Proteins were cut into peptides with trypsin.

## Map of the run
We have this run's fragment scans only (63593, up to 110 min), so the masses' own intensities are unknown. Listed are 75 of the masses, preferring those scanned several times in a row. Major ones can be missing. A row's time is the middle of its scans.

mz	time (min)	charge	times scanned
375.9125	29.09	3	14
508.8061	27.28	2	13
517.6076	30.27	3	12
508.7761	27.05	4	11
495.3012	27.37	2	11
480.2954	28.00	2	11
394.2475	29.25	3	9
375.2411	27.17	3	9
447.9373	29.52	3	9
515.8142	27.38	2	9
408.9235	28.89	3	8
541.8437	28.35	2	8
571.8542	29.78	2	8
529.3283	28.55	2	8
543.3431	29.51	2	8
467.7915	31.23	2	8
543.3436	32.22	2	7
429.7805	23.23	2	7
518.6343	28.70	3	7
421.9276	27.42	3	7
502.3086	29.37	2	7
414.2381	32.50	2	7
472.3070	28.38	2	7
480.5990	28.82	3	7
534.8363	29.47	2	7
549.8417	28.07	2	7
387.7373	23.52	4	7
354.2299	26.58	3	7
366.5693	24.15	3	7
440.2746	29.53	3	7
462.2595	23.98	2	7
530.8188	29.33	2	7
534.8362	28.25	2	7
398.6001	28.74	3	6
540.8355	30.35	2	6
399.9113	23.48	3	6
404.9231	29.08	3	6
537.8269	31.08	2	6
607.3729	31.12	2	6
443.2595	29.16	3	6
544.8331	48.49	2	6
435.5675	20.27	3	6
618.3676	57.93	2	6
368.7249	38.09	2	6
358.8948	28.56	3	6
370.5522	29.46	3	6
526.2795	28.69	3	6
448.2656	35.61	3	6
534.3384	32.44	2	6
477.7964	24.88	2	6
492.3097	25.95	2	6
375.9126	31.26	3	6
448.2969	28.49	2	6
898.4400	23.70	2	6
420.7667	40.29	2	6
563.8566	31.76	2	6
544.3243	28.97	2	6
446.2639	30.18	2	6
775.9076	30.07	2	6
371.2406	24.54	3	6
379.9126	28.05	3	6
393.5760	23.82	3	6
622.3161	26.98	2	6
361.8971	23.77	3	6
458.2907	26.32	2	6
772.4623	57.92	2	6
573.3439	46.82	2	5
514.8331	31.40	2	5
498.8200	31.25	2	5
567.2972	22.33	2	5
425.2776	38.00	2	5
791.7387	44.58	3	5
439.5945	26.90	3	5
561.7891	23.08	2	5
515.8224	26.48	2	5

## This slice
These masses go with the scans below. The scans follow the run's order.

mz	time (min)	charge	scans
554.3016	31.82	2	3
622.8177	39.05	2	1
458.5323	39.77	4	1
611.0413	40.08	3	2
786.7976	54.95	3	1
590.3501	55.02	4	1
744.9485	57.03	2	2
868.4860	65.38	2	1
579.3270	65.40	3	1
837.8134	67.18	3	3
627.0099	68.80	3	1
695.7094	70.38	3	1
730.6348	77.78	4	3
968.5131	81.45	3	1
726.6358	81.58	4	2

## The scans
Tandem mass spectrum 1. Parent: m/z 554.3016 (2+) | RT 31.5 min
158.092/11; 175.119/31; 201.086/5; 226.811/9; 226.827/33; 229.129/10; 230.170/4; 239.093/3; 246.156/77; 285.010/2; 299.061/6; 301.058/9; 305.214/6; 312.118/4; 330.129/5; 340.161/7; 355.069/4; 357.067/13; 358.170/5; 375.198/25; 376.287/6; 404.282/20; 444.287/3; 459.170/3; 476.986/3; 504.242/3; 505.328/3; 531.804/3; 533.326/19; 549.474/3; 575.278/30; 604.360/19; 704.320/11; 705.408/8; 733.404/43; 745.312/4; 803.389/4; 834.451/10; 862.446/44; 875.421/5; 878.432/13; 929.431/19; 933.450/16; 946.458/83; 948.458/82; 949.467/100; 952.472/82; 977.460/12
Possible sequences: {"(+304.21)-VEAEEAR": "99%"}
Fragment assignments: {"y1-NH3": 158.092, "y1": 175.119, "y2-NH3": 229.129, "y2": 246.156, "tag ion": 305.214, "EAE-H2O internal": 312.118, "EAE internal": 330.129, "y3-NH3": 358.170, "y3": 375.198, "a1": 376.287, "b1": 404.282, "EAEE internal": 459.170, "y4": 504.242, "a2": 505.328, "b2": 533.326, "y5": 575.278, "b3": 604.360, "y6": 704.320, "a4": 705.408, "b4": 733.404, "a5": 834.451, "b5": 862.446}

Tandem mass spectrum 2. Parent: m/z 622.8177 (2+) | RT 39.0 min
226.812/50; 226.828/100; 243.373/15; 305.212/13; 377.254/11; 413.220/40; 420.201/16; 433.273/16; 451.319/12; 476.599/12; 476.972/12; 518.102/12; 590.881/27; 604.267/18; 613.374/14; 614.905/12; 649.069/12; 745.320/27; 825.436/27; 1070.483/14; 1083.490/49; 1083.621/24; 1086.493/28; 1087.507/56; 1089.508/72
Possible sequences: no confident match

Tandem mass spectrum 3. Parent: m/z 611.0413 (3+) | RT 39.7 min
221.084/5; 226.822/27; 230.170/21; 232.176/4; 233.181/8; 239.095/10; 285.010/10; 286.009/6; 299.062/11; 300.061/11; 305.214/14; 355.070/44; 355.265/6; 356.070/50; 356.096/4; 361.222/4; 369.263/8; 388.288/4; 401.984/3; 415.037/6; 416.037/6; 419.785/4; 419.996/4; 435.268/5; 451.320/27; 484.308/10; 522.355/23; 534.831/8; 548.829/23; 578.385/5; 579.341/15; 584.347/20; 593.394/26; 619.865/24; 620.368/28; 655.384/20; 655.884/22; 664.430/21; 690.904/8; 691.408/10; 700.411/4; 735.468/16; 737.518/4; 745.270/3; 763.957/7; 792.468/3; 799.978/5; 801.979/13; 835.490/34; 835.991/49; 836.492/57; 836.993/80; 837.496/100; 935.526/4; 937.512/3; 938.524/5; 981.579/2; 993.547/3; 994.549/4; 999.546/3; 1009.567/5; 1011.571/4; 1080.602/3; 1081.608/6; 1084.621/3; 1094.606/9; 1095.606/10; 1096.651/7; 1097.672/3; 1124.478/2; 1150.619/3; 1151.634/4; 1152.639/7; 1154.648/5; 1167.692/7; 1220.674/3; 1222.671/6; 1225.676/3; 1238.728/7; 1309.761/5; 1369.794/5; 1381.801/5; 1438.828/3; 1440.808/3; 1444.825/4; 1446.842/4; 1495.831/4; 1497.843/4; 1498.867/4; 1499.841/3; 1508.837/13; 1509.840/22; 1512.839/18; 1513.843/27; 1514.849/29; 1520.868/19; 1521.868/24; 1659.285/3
Possible sequences: {"(+304.21)-K(+304.21)TEEAAAAK(+304.21)": "99%"}
Fragment assignments: {"tag ion": 305.214, "b1^2": 369.263, "b2^2": 419.785, "y1": 451.320, "b3^2": 484.308, "y2": 522.355, "b4^2": 548.829, "b5^2": 584.347, "y3": 593.394, "b6^2": 619.865, "b6^2+i": 620.368, "b7^2": 655.384, "b7^2+i": 655.884, "y4": 664.430, "b8^2": 690.904, "b8^2+i": 691.408, "y5": 735.468, "b1": 737.518, "y7": 993.547, "y7+i": 994.549, "y8": 1094.606, "y8+i": 1095.606, "b4": 1096.651, "b5": 1167.692, "b6": 1238.728, "b7": 1309.761}

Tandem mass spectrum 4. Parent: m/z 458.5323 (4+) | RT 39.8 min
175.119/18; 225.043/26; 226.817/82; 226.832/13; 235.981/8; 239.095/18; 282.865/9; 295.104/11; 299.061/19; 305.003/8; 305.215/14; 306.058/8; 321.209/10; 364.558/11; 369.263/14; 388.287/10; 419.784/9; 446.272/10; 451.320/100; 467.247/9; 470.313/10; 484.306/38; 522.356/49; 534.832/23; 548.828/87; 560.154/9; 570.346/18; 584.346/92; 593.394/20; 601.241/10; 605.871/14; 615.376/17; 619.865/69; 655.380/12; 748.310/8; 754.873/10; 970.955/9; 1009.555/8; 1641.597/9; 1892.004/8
The same neutral mass as scan 3, at another charge and at about the same time. Shared peaks include that scan's b3^2, b4^2, b5^2, b6^2, b7^2, y1, y2 and y3.
Possible sequences: {"(+304.21)-K(+304.21)TEEAAAAK(+304.21)": "99%"}
Fragment assignments: {"tag ion": 305.215, "b1^2": 369.263, "b2^2": 419.784, "y1": 451.320, "b3^2": 484.306, "y2": 522.356, "b4^2": 548.828, "b5^2": 584.346, "y3": 593.394, "b6^2": 619.865, "b7^2": 655.380}

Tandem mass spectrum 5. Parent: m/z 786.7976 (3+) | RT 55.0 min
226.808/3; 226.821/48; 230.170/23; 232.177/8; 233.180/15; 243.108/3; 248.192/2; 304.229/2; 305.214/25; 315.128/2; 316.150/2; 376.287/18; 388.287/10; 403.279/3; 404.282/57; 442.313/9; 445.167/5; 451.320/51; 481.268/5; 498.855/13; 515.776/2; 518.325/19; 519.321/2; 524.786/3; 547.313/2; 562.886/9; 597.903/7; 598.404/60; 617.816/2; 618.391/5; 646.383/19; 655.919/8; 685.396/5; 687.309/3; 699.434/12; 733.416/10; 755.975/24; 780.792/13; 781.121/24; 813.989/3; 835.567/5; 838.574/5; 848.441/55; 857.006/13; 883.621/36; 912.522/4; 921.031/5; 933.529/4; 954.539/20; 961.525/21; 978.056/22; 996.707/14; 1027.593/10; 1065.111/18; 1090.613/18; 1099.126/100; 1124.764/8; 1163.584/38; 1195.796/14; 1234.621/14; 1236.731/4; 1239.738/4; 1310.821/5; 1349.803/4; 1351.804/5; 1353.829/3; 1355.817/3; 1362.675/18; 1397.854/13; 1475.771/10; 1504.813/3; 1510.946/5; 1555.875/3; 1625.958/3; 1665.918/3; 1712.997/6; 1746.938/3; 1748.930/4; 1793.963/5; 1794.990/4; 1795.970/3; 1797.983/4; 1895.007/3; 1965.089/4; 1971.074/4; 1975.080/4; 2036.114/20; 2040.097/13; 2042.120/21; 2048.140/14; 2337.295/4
Possible sequences: {"(+304.21)-VNQSDISDAQIK(+304.21)K(+304.21)": "99%"}
Fragment assignments: {"NQ internal": 243.108, "tag ion": 305.214, "DAQ internal": 315.128, "SDI internal": 316.150, "a1": 376.287, "b1": 404.282, "y2^2": 442.313, "NQSD internal": 445.167, "y1": 451.320, "y3^2": 498.855, "b2": 518.325, "y4^2": 562.886, "y5^2": 598.404, "a3": 618.391, "b3": 646.383, "y6^2": 655.919, "y7^2": 699.434, "b4": 733.416, "y8^2": 755.975, "p-H2O^3": 780.792, "p-NH3^3": 781.121, "b5": 848.441, "y10^2": 857.006, "y2": 883.621, "y11-NH3^2": 912.522, "y11^2": 921.031, "a6": 933.529, "b12^2": 954.539, "b6": 961.525, "y12^2": 978.056, "y3": 996.707, "y4": 1124.764, "b8": 1163.584, "y5": 1195.796, "b9": 1234.621, "y6": 1310.821, "b10": 1362.675, "y7": 1397.854, "b11": 1475.771, "y8": 1510.946, "y9": 1625.958, "y10": 1712.997}

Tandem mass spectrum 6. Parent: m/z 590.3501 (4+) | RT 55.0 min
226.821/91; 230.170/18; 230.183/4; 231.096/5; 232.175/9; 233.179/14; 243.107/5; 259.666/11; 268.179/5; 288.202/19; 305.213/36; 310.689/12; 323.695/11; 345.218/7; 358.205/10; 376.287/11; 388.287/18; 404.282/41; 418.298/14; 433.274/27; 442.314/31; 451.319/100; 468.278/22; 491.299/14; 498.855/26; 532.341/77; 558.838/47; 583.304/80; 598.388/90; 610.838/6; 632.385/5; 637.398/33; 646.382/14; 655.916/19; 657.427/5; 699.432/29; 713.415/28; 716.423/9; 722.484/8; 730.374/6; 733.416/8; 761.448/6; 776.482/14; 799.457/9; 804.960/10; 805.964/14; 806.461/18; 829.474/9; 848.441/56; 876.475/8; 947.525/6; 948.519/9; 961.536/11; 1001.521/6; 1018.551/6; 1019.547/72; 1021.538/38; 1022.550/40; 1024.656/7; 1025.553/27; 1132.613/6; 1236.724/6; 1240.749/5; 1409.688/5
The same neutral mass as scan 5, in a different charge state and at about the same time. The peaks in common include scan 5's b3, b4, b5, y1, y2^2, y3^2, y6^2 and y7^2.
Possible sequences: {"(+304.21)-VNQSDISDAQIK(+304.21)K(+304.21)": "98%"}
Fragment assignments: {"tag ion": 305.213, "a1": 376.287, "b1": 404.282, "y2^2": 442.314, "y1": 451.319, "y3^2": 498.855, "b3": 646.382, "y6^2": 655.916, "y7^2": 699.432, "b4": 733.416, "b5": 848.441}

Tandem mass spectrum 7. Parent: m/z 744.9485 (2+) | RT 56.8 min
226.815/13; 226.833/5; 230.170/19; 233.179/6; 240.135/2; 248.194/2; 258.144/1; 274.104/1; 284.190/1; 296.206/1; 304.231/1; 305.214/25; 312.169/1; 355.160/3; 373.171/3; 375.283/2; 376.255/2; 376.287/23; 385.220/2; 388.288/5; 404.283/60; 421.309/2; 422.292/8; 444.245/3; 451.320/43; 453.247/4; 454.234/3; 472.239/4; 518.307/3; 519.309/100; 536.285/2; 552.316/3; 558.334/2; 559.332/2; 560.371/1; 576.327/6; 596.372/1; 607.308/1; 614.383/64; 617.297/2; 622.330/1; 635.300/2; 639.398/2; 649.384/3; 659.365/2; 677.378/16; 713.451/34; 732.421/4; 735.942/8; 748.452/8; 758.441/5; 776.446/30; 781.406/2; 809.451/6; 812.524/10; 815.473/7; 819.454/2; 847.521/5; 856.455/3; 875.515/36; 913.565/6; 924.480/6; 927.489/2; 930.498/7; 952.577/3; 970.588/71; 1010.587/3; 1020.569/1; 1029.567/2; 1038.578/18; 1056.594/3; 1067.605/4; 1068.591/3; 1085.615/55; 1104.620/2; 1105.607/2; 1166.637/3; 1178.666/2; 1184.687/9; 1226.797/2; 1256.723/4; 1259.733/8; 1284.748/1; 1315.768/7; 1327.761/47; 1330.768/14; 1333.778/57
Possible sequences: {"(+304.21)-VN(+0.98)GTVVYK(+304.21)": "99%"}
Fragment assignments: {"GTV-H2O internal": 240.135, "GTV internal": 258.144, "N(+0.98)GT internal": 274.104, "tag ion": 305.214, "N(+0.98)GTV internal": 373.171, "a1": 376.287, "b1": 404.283, "y1": 451.320, "b2": 519.309, "b3": 576.327, "y2-H2O": 596.372, "y2": 614.383, "a4": 649.384, "b4-H2O": 659.365, "b4": 677.378, "y3": 713.451, "p-H2O^2": 735.942, "a5": 748.452, "b5-H2O": 758.441, "b5": 776.446, "y4": 812.524, "a6": 847.521, "b6": 875.515, "y5": 913.565, "y6-H2O": 952.577, "y6": 970.588, "a7": 1010.587, "b7-H2O": 1020.569, "b7": 1038.578, "y7-H2O": 1067.605, "y7-NH3": 1068.591, "y7": 1085.615}

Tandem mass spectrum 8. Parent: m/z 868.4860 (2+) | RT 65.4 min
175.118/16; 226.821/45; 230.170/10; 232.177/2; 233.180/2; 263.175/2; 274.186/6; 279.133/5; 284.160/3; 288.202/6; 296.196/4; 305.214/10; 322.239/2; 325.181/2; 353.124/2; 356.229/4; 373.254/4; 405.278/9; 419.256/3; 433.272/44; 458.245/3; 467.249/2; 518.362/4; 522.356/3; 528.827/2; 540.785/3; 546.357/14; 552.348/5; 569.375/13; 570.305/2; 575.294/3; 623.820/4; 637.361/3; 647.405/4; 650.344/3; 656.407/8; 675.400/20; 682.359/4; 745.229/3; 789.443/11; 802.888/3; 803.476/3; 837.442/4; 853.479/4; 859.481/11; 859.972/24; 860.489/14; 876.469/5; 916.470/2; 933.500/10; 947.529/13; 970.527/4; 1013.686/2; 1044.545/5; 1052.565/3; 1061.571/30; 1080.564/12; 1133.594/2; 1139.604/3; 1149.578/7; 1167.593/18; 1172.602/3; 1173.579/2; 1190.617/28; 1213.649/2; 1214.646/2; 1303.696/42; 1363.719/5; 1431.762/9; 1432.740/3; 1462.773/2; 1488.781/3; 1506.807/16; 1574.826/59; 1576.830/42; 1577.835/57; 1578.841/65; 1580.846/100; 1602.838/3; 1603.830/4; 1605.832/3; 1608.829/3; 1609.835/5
Possible sequences: {"(+304.21)-QLENSGFSPVVVR": "99%"}
Fragment assignments: {"y1": 175.118, "y2": 274.186, "SPV internal": 284.160, "PVV internal": 296.196, "tag ion": 305.214, "y3-NH3": 356.229, "y3": 373.254, "a1": 405.278, "b1": 433.272, "a2": 518.362, "b2": 546.357, "y5-NH3": 552.348, "y5": 569.375, "a3": 647.405, "y6": 656.407, "b3": 675.400, "b4": 789.443, "y7": 803.476, "p-H2O^2": 859.481, "p-NH3^2": 859.972, "y8": 860.489, "b5": 876.469, "b6-NH3": 916.470, "b6": 933.500, "y9": 947.529, "y10-NH3": 1044.545, "a7": 1052.565, "y10": 1061.571, "b7": 1080.564, "a8": 1139.604, "b8-H2O": 1149.578, "b8": 1167.593, "y11-H2O": 1172.602, "y11-NH3": 1173.579, "y11": 1190.617, "y12": 1303.696, "b10": 1363.719, "b11": 1462.773}

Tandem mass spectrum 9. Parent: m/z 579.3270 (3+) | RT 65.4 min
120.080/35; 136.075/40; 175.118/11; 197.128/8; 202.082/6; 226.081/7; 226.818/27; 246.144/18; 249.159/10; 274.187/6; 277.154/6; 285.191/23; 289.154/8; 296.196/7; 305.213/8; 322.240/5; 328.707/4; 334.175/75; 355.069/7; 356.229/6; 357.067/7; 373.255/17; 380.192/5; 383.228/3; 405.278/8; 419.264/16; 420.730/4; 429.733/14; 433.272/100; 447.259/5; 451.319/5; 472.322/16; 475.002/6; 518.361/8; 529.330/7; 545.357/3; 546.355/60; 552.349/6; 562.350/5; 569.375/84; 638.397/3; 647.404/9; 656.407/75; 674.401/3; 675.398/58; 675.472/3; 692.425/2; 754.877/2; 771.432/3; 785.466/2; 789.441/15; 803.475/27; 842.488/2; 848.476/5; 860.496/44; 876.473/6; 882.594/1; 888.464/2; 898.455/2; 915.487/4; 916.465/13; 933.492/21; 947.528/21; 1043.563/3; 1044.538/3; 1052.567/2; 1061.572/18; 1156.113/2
The same neutral mass as scan 8, in a different charge state and at about the same time. Shared peaks include that scan's y2, y3, y5, y6, y7, y8, y9 and y10.
Possible sequences: {"(+304.21)-QLENSGFSPVVVR": "99%"}
Fragment assignments: {"imm. F": 120.080, "y1": 175.118, "PV internal": 197.128, "NS internal": 202.082, "y2": 274.187, "y5^2": 285.191, "PVV internal": 296.196, "tag ion": 305.213, "y6^2": 328.707, "y3-NH3": 356.229, "y3": 373.255, "SPVV internal": 383.228, "a1": 405.278, "b1": 433.272, "y4": 472.322, "a2": 518.361, "b2-NH3": 529.330, "b2": 546.355, "y5-NH3": 552.349, "y5": 569.375, "y6-H2O": 638.397, "a3": 647.404, "y6": 656.407, "b3": 675.398, "b4-H2O": 771.432, "y7-H2O": 785.466, "b4": 789.441, "y7": 803.475, "y8-H2O": 842.488, "a5": 848.476, "y8": 860.496, "b5": 876.473, "b6-H2O": 915.487, "b6-NH3": 916.465, "b6": 933.492, "y9": 947.528, "y10-H2O": 1043.563, "y10-NH3": 1044.538, "y10": 1061.572}

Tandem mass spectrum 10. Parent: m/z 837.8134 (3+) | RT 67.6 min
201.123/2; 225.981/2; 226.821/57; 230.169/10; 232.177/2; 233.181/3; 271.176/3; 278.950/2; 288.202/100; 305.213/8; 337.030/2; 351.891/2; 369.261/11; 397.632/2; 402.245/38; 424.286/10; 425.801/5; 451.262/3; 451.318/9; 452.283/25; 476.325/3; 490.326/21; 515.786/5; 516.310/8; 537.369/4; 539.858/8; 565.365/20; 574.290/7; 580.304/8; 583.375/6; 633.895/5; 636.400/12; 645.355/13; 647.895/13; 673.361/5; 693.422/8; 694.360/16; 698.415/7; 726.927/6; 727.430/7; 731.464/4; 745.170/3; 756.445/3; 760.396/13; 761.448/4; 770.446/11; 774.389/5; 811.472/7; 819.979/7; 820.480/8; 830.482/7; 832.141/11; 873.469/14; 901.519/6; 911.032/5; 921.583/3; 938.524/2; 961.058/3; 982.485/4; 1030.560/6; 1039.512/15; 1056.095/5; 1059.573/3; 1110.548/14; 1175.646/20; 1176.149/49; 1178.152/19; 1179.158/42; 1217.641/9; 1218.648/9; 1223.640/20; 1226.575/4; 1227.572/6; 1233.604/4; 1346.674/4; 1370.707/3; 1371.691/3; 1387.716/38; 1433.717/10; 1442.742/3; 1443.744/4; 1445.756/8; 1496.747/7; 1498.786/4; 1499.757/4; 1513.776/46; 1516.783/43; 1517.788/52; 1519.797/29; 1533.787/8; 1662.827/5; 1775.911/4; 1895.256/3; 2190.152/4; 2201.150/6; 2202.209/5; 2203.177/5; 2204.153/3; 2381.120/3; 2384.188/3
Possible sequences: {"(+304.21)-K(+304.21)IEVSETGSVLSVGDGVAR": "99%"}
Fragment assignments: {"tag ion": 305.213, "b1^2": 369.261, "y4": 402.245, "b2^2": 425.801, "b3^2": 490.326, "b4^2": 539.858, "y6": 574.290, "b5^2": 583.375, "b6^2": 647.895, "y7": 673.361, "b7^2": 698.415, "b8^2": 726.927, "b8^2+i": 727.430, "y8": 760.396, "b9-H2O^2": 761.448, "b9^2": 770.446, "b10-NH3^2": 811.472, "b10^2": 819.979, "b10^2+i": 820.480, "p-NH3^3": 832.141, "y9": 873.469, "b12-H2O^2": 911.032, "b13-NH3^2": 961.058, "y11": 1059.573, "y13": 1217.641, "y13+i": 1218.648, "y14": 1346.674, "y15": 1433.717}
Probably co-isolated: (+304.21)-FLAGHAEELDLR, 2+, precursor 837.96. Ions: y2 288.202, y4 516.310, b2 565.365, b3 636.400, y5 645.355, b4 693.422, b5 830.482, b6 901.519, y8 982.485, b7 1030.560, y9 1039.512, y10 1110.548, y11 1223.640, b10 1387.716

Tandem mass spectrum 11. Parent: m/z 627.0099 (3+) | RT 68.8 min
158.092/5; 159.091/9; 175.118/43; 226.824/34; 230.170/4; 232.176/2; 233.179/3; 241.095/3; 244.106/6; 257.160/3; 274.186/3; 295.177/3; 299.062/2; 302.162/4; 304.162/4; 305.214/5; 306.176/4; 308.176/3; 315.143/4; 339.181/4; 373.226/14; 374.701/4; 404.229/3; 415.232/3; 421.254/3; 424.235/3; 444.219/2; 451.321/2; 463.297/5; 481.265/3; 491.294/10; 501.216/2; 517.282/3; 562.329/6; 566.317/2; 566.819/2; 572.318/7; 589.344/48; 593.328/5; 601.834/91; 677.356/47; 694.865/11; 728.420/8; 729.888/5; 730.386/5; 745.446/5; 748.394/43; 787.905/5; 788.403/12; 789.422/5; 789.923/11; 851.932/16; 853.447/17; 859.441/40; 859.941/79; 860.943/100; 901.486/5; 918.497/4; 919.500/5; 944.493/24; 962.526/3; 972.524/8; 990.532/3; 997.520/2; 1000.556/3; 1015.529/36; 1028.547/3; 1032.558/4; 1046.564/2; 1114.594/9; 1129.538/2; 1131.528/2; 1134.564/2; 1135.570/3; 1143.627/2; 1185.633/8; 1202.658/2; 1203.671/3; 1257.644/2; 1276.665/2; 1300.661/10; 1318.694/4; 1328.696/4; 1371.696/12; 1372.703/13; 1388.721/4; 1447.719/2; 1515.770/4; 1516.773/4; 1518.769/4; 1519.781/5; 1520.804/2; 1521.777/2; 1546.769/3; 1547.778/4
Possible sequences: {"(+304.21)-WADAVASERPAFVR": "99%"}
Fragment assignments: {"y1-NH3": 158.092, "imm. W": 159.091, "y1": 175.118, "y2-NH3": 257.160, "y2": 274.186, "y5^2": 295.177, "tag ion": 305.214, "y6^2": 373.226, "y3-NH3": 404.229, "PAFV internal": 415.232, "y3": 421.254, "ASER internal": 444.219, "a1": 463.297, "y8^2": 481.265, "b1": 491.294, "b2": 562.329, "y10^2": 566.317, "y10^2+i": 566.819, "y5-NH3": 572.318, "y5": 589.344, "y11-NH3^2": 593.328, "y11^2": 601.834, "b3": 677.356, "y13^2": 694.865, "y6-NH3": 728.420, "b11^2": 729.888, "b4-H2O": 730.386, "y6": 745.446, "b4": 748.394, "b6": 918.497, "y8-NH3": 944.493, "y9-NH3": 1015.529, "y9": 1032.558, "y10-NH3": 1114.594, "b8": 1134.564, "b8+i": 1135.570, "y11-NH3": 1185.633, "y11": 1202.658, "y11+i": 1203.671, "y12-NH3": 1300.661, "y13-NH3": 1371.696, "y13-NH3+i": 1372.703, "y13": 1388.721}

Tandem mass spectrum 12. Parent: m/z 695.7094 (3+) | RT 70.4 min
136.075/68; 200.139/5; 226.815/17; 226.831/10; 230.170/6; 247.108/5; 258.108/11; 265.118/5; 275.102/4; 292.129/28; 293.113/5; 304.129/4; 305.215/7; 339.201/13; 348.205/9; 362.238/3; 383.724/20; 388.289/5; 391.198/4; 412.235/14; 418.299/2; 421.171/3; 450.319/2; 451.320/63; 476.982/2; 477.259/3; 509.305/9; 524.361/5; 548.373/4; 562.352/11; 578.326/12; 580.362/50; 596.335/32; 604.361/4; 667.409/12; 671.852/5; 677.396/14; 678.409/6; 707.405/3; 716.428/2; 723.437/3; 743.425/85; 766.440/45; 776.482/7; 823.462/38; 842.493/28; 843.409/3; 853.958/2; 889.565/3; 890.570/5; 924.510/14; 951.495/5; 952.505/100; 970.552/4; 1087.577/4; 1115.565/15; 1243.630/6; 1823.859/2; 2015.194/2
Possible sequences: {"(+304.21)-GFSVAGEYQVYEK(+304.21)": "99%"}
Fragment assignments: {"imm. Y": 136.075, "AGE internal": 258.108, "EY-CO internal": 265.118, "EY-H2O internal": 275.102, "YQ internal": 292.129, "EY internal": 293.113, "tag ion": 305.215, "b1": 362.238, "YQV internal": 391.198, "EYQ internal": 421.171, "y1": 451.320, "b2": 509.305, "y2-H2O": 562.352, "b3-H2O": 578.326, "y2": 580.362, "b3": 596.335, "b4-H2O": 677.396, "y3": 743.425, "b5": 766.440, "b6": 823.462, "y4": 842.493, "a7": 924.510, "b7": 952.505, "y5": 970.552, "a8": 1087.577, "b8": 1115.565, "b9": 1243.630}

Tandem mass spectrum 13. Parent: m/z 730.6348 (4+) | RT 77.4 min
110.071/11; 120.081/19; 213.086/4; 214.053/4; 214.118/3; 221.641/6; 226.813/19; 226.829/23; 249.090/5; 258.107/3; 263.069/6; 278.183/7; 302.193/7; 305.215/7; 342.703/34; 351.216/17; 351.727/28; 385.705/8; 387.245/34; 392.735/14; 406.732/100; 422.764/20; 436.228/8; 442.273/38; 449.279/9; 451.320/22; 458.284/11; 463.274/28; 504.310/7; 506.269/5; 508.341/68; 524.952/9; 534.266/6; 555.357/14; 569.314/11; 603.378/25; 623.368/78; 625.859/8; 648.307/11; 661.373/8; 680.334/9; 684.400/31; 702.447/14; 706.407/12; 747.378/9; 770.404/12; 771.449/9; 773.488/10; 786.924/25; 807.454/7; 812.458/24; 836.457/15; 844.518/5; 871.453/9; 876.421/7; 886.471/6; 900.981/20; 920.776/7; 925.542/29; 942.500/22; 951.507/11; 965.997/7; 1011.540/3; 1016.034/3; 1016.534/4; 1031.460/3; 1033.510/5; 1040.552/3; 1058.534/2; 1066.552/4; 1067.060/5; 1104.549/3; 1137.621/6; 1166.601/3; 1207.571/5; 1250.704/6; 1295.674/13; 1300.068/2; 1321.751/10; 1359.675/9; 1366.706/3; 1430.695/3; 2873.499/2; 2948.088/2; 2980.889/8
Possible sequences: {"(+304.21)-HLEQLPDLAHNVETFTM(+15.99)DGK(+304.21)": "99%"}
Fragment assignments: {"imm. H": 110.071, "imm. F": 120.081, "PD internal": 213.086, "NV internal": 214.118, "b1^2": 221.641, "TM(+15.99) internal": 249.090, "EQ internal": 258.107, "M(+15.99)D internal": 263.069, "b2^2": 278.183, "tag ion": 305.215, "b3^2": 342.703, "y4^2": 385.705, "b4^2": 406.732, "y5^2": 436.228, "b1": 442.273, "y1": 451.320, "b5^2": 463.274, "y2": 508.341, "b11^3": 524.952, "PDLAH internal": 534.266, "b2": 555.357, "b7^2": 569.314, "y3": 623.368, "b8^2": 625.859, "PDLAHN internal": 648.307, "b9^2": 661.373, "b3": 684.400, "y4-CH4SO": 706.407, "y4": 770.404, "b11^2": 786.924, "y5-CH4SO": 807.454, "b4": 812.458, "b12^2": 836.457, "y5": 871.453, "b13^2": 900.981, "b5": 925.542, "b14-H2O^2": 942.500, "b14^2": 951.507, "b15-H2O^2": 1016.034, "b15-NH3^2": 1016.534, "b16-H2O^2": 1066.552, "b16-H2O^2+i": 1067.060, "b7": 1137.621, "b8": 1250.704, "b9": 1321.751}

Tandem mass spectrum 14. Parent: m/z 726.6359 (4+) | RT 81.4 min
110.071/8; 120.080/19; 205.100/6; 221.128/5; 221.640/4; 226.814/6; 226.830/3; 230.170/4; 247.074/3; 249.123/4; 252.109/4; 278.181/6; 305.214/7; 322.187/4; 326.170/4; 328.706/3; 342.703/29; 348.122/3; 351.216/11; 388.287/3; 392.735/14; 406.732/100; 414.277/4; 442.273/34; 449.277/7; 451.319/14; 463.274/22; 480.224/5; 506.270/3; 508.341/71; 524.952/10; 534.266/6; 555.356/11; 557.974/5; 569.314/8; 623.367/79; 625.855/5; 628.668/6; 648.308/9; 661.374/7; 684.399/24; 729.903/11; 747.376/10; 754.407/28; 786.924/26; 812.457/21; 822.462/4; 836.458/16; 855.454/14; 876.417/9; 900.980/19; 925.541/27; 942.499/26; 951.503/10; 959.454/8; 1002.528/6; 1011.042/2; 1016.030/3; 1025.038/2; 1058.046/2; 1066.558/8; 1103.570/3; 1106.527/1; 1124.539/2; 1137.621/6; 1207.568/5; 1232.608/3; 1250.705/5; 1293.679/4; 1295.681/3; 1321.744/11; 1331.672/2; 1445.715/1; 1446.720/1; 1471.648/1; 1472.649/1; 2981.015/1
Against scan 13, the neutral mass is about 16.00 Da lighter. Recurring here: that scan's b11^2, b11^3, b12^2, b13^2, b14^2, y1, y2 and y3. Moved by the same mass: scan 13's y4 to 754.407, y5 to 855.454.
Possible sequences: {"(+304.21)-HLEQLPDLAHNVETFTMDGK(+304.21)": "99%"}
Fragment assignments: {"imm. H": 110.071, "imm. F": 120.080, "TF-CO internal": 221.128, "b1^2": 221.640, "MD internal": 247.074, "TF internal": 249.123, "HN internal": 252.109, "b2^2": 278.181, "tag ion": 305.214, "LAH internal": 322.187, "LPD internal": 326.170, "b3^2": 342.703, "TMD internal": 348.122, "b4^2": 406.732, "a1": 414.277, "b1": 442.273, "y1": 451.319, "b5^2": 463.274, "y2": 508.341, "b11^3": 524.952, "PDLAH internal": 534.266, "b2": 555.356, "b12^3": 557.974, "b7^2": 569.314, "y3": 623.367, "b8^2": 625.855, "PDLAHN internal": 648.308, "b9^2": 661.374, "b3": 684.399, "b10^2": 729.903, "y4": 754.407, "b11^2": 786.924, "b4": 812.457, "b12^2": 836.458, "y5": 855.454, "b13^2": 900.980, "b5": 925.541, "b14-H2O^2": 942.499, "b14^2": 951.503, "y6": 1002.528, "b15-H2O^2": 1016.030, "b15^2": 1025.038, "b16-H2O^2": 1066.558, "y7": 1103.570, "b7": 1137.621, "y8": 1232.608, "b8": 1250.705, "b9": 1321.744, "y9": 1331.672, "y10": 1445.715, "y10+i": 1446.720}

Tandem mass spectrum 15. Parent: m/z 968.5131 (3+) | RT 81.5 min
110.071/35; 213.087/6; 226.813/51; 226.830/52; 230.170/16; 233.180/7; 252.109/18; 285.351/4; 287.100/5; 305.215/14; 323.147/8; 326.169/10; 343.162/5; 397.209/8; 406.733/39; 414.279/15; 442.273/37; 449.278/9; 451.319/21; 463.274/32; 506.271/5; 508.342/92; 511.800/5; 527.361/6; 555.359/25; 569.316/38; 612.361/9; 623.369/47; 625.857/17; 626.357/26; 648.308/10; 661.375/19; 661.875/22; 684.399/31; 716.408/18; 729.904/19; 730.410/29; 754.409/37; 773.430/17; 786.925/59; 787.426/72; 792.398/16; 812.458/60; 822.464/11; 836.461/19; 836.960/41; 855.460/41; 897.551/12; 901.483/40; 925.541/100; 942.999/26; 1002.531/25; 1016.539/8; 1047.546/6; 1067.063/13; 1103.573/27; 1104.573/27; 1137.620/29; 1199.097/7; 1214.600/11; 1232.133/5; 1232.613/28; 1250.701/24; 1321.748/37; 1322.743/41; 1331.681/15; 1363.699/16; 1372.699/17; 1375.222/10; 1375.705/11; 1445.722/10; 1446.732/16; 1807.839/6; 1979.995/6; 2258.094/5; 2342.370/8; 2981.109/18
Same neutral mass as scan 14, in a different charge state and at about the same time. Recurring here: scan 14's y3, y4, y5, y6, y7, y8, y9 and y10.
Possible sequences: {"(+304.21)-HLEQLPDLAHNVETFTMDGK(+304.21)": "99%"}
Fragment assignments: {"imm. H": 110.071, "PD internal": 213.087, "HN internal": 252.109, "tag ion": 305.215, "AHN internal": 323.147, "LPD internal": 326.169, "NVE internal": 343.162, "PDLA internal": 397.209, "b4^2": 406.733, "a1": 414.279, "b1": 442.273, "y1": 451.319, "b5^2": 463.274, "y2": 508.342, "b6^2": 511.800, "a2": 527.361, "b2": 555.359, "b7^2": 569.316, "y3": 623.369, "b8^2": 625.857, "PDLAHN internal": 648.308, "b9^2": 661.375, "b9^2+i": 661.875, "b3": 684.399, "b10^2": 729.904, "b10^2+i": 730.410, "y4": 754.409, "b11^2": 786.925, "b11^2+i": 787.426, "b4": 812.458, "b12^2": 836.461, "y5": 855.460, "a5": 897.551, "b5": 925.541, "b14-NH3^2": 942.999, "y6": 1002.531, "y7": 1103.573, "y7+i": 1104.573, "b7": 1137.620, "y8-H2O": 1214.600, "y8": 1232.613, "b8": 1250.701, "b9": 1321.748, "b9+i": 1322.743, "y9": 1331.681, "y10": 1445.722, "y10+i": 1446.732}

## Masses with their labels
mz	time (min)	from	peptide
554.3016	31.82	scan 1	(+304.21)-VEAEEAR
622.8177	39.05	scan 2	unlabelled
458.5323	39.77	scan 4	(+304.21)-K(+304.21)TEEAAAAK(+304.21)
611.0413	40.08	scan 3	(+304.21)-K(+304.21)TEEAAAAK(+304.21)
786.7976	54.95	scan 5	(+304.21)-VNQSDISDAQIK(+304.21)K(+304.21)
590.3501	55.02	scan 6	(+304.21)-VNQSDISDAQIK(+304.21)K(+304.21)
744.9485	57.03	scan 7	(+304.21)-VN(+0.98)GTVVYK(+304.21)
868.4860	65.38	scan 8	(+304.21)-QLENSGFSPVVVR
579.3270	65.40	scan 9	(+304.21)-QLENSGFSPVVVR
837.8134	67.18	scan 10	(+304.21)-K(+304.21)IEVSETGSVLSVGDGVAR
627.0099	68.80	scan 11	(+304.21)-WADAVASERPAFVR
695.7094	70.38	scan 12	(+304.21)-GFSVAGEYQVYEK(+304.21)
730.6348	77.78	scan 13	(+304.21)-HLEQLPDLAHNVETFTM(+15.99)DGK(+304.21)
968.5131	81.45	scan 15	(+304.21)-HLEQLPDLAHNVETFTMDGK(+304.21)
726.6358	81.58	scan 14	(+304.21)-HLEQLPDLAHNVETFTMDGK(+304.21)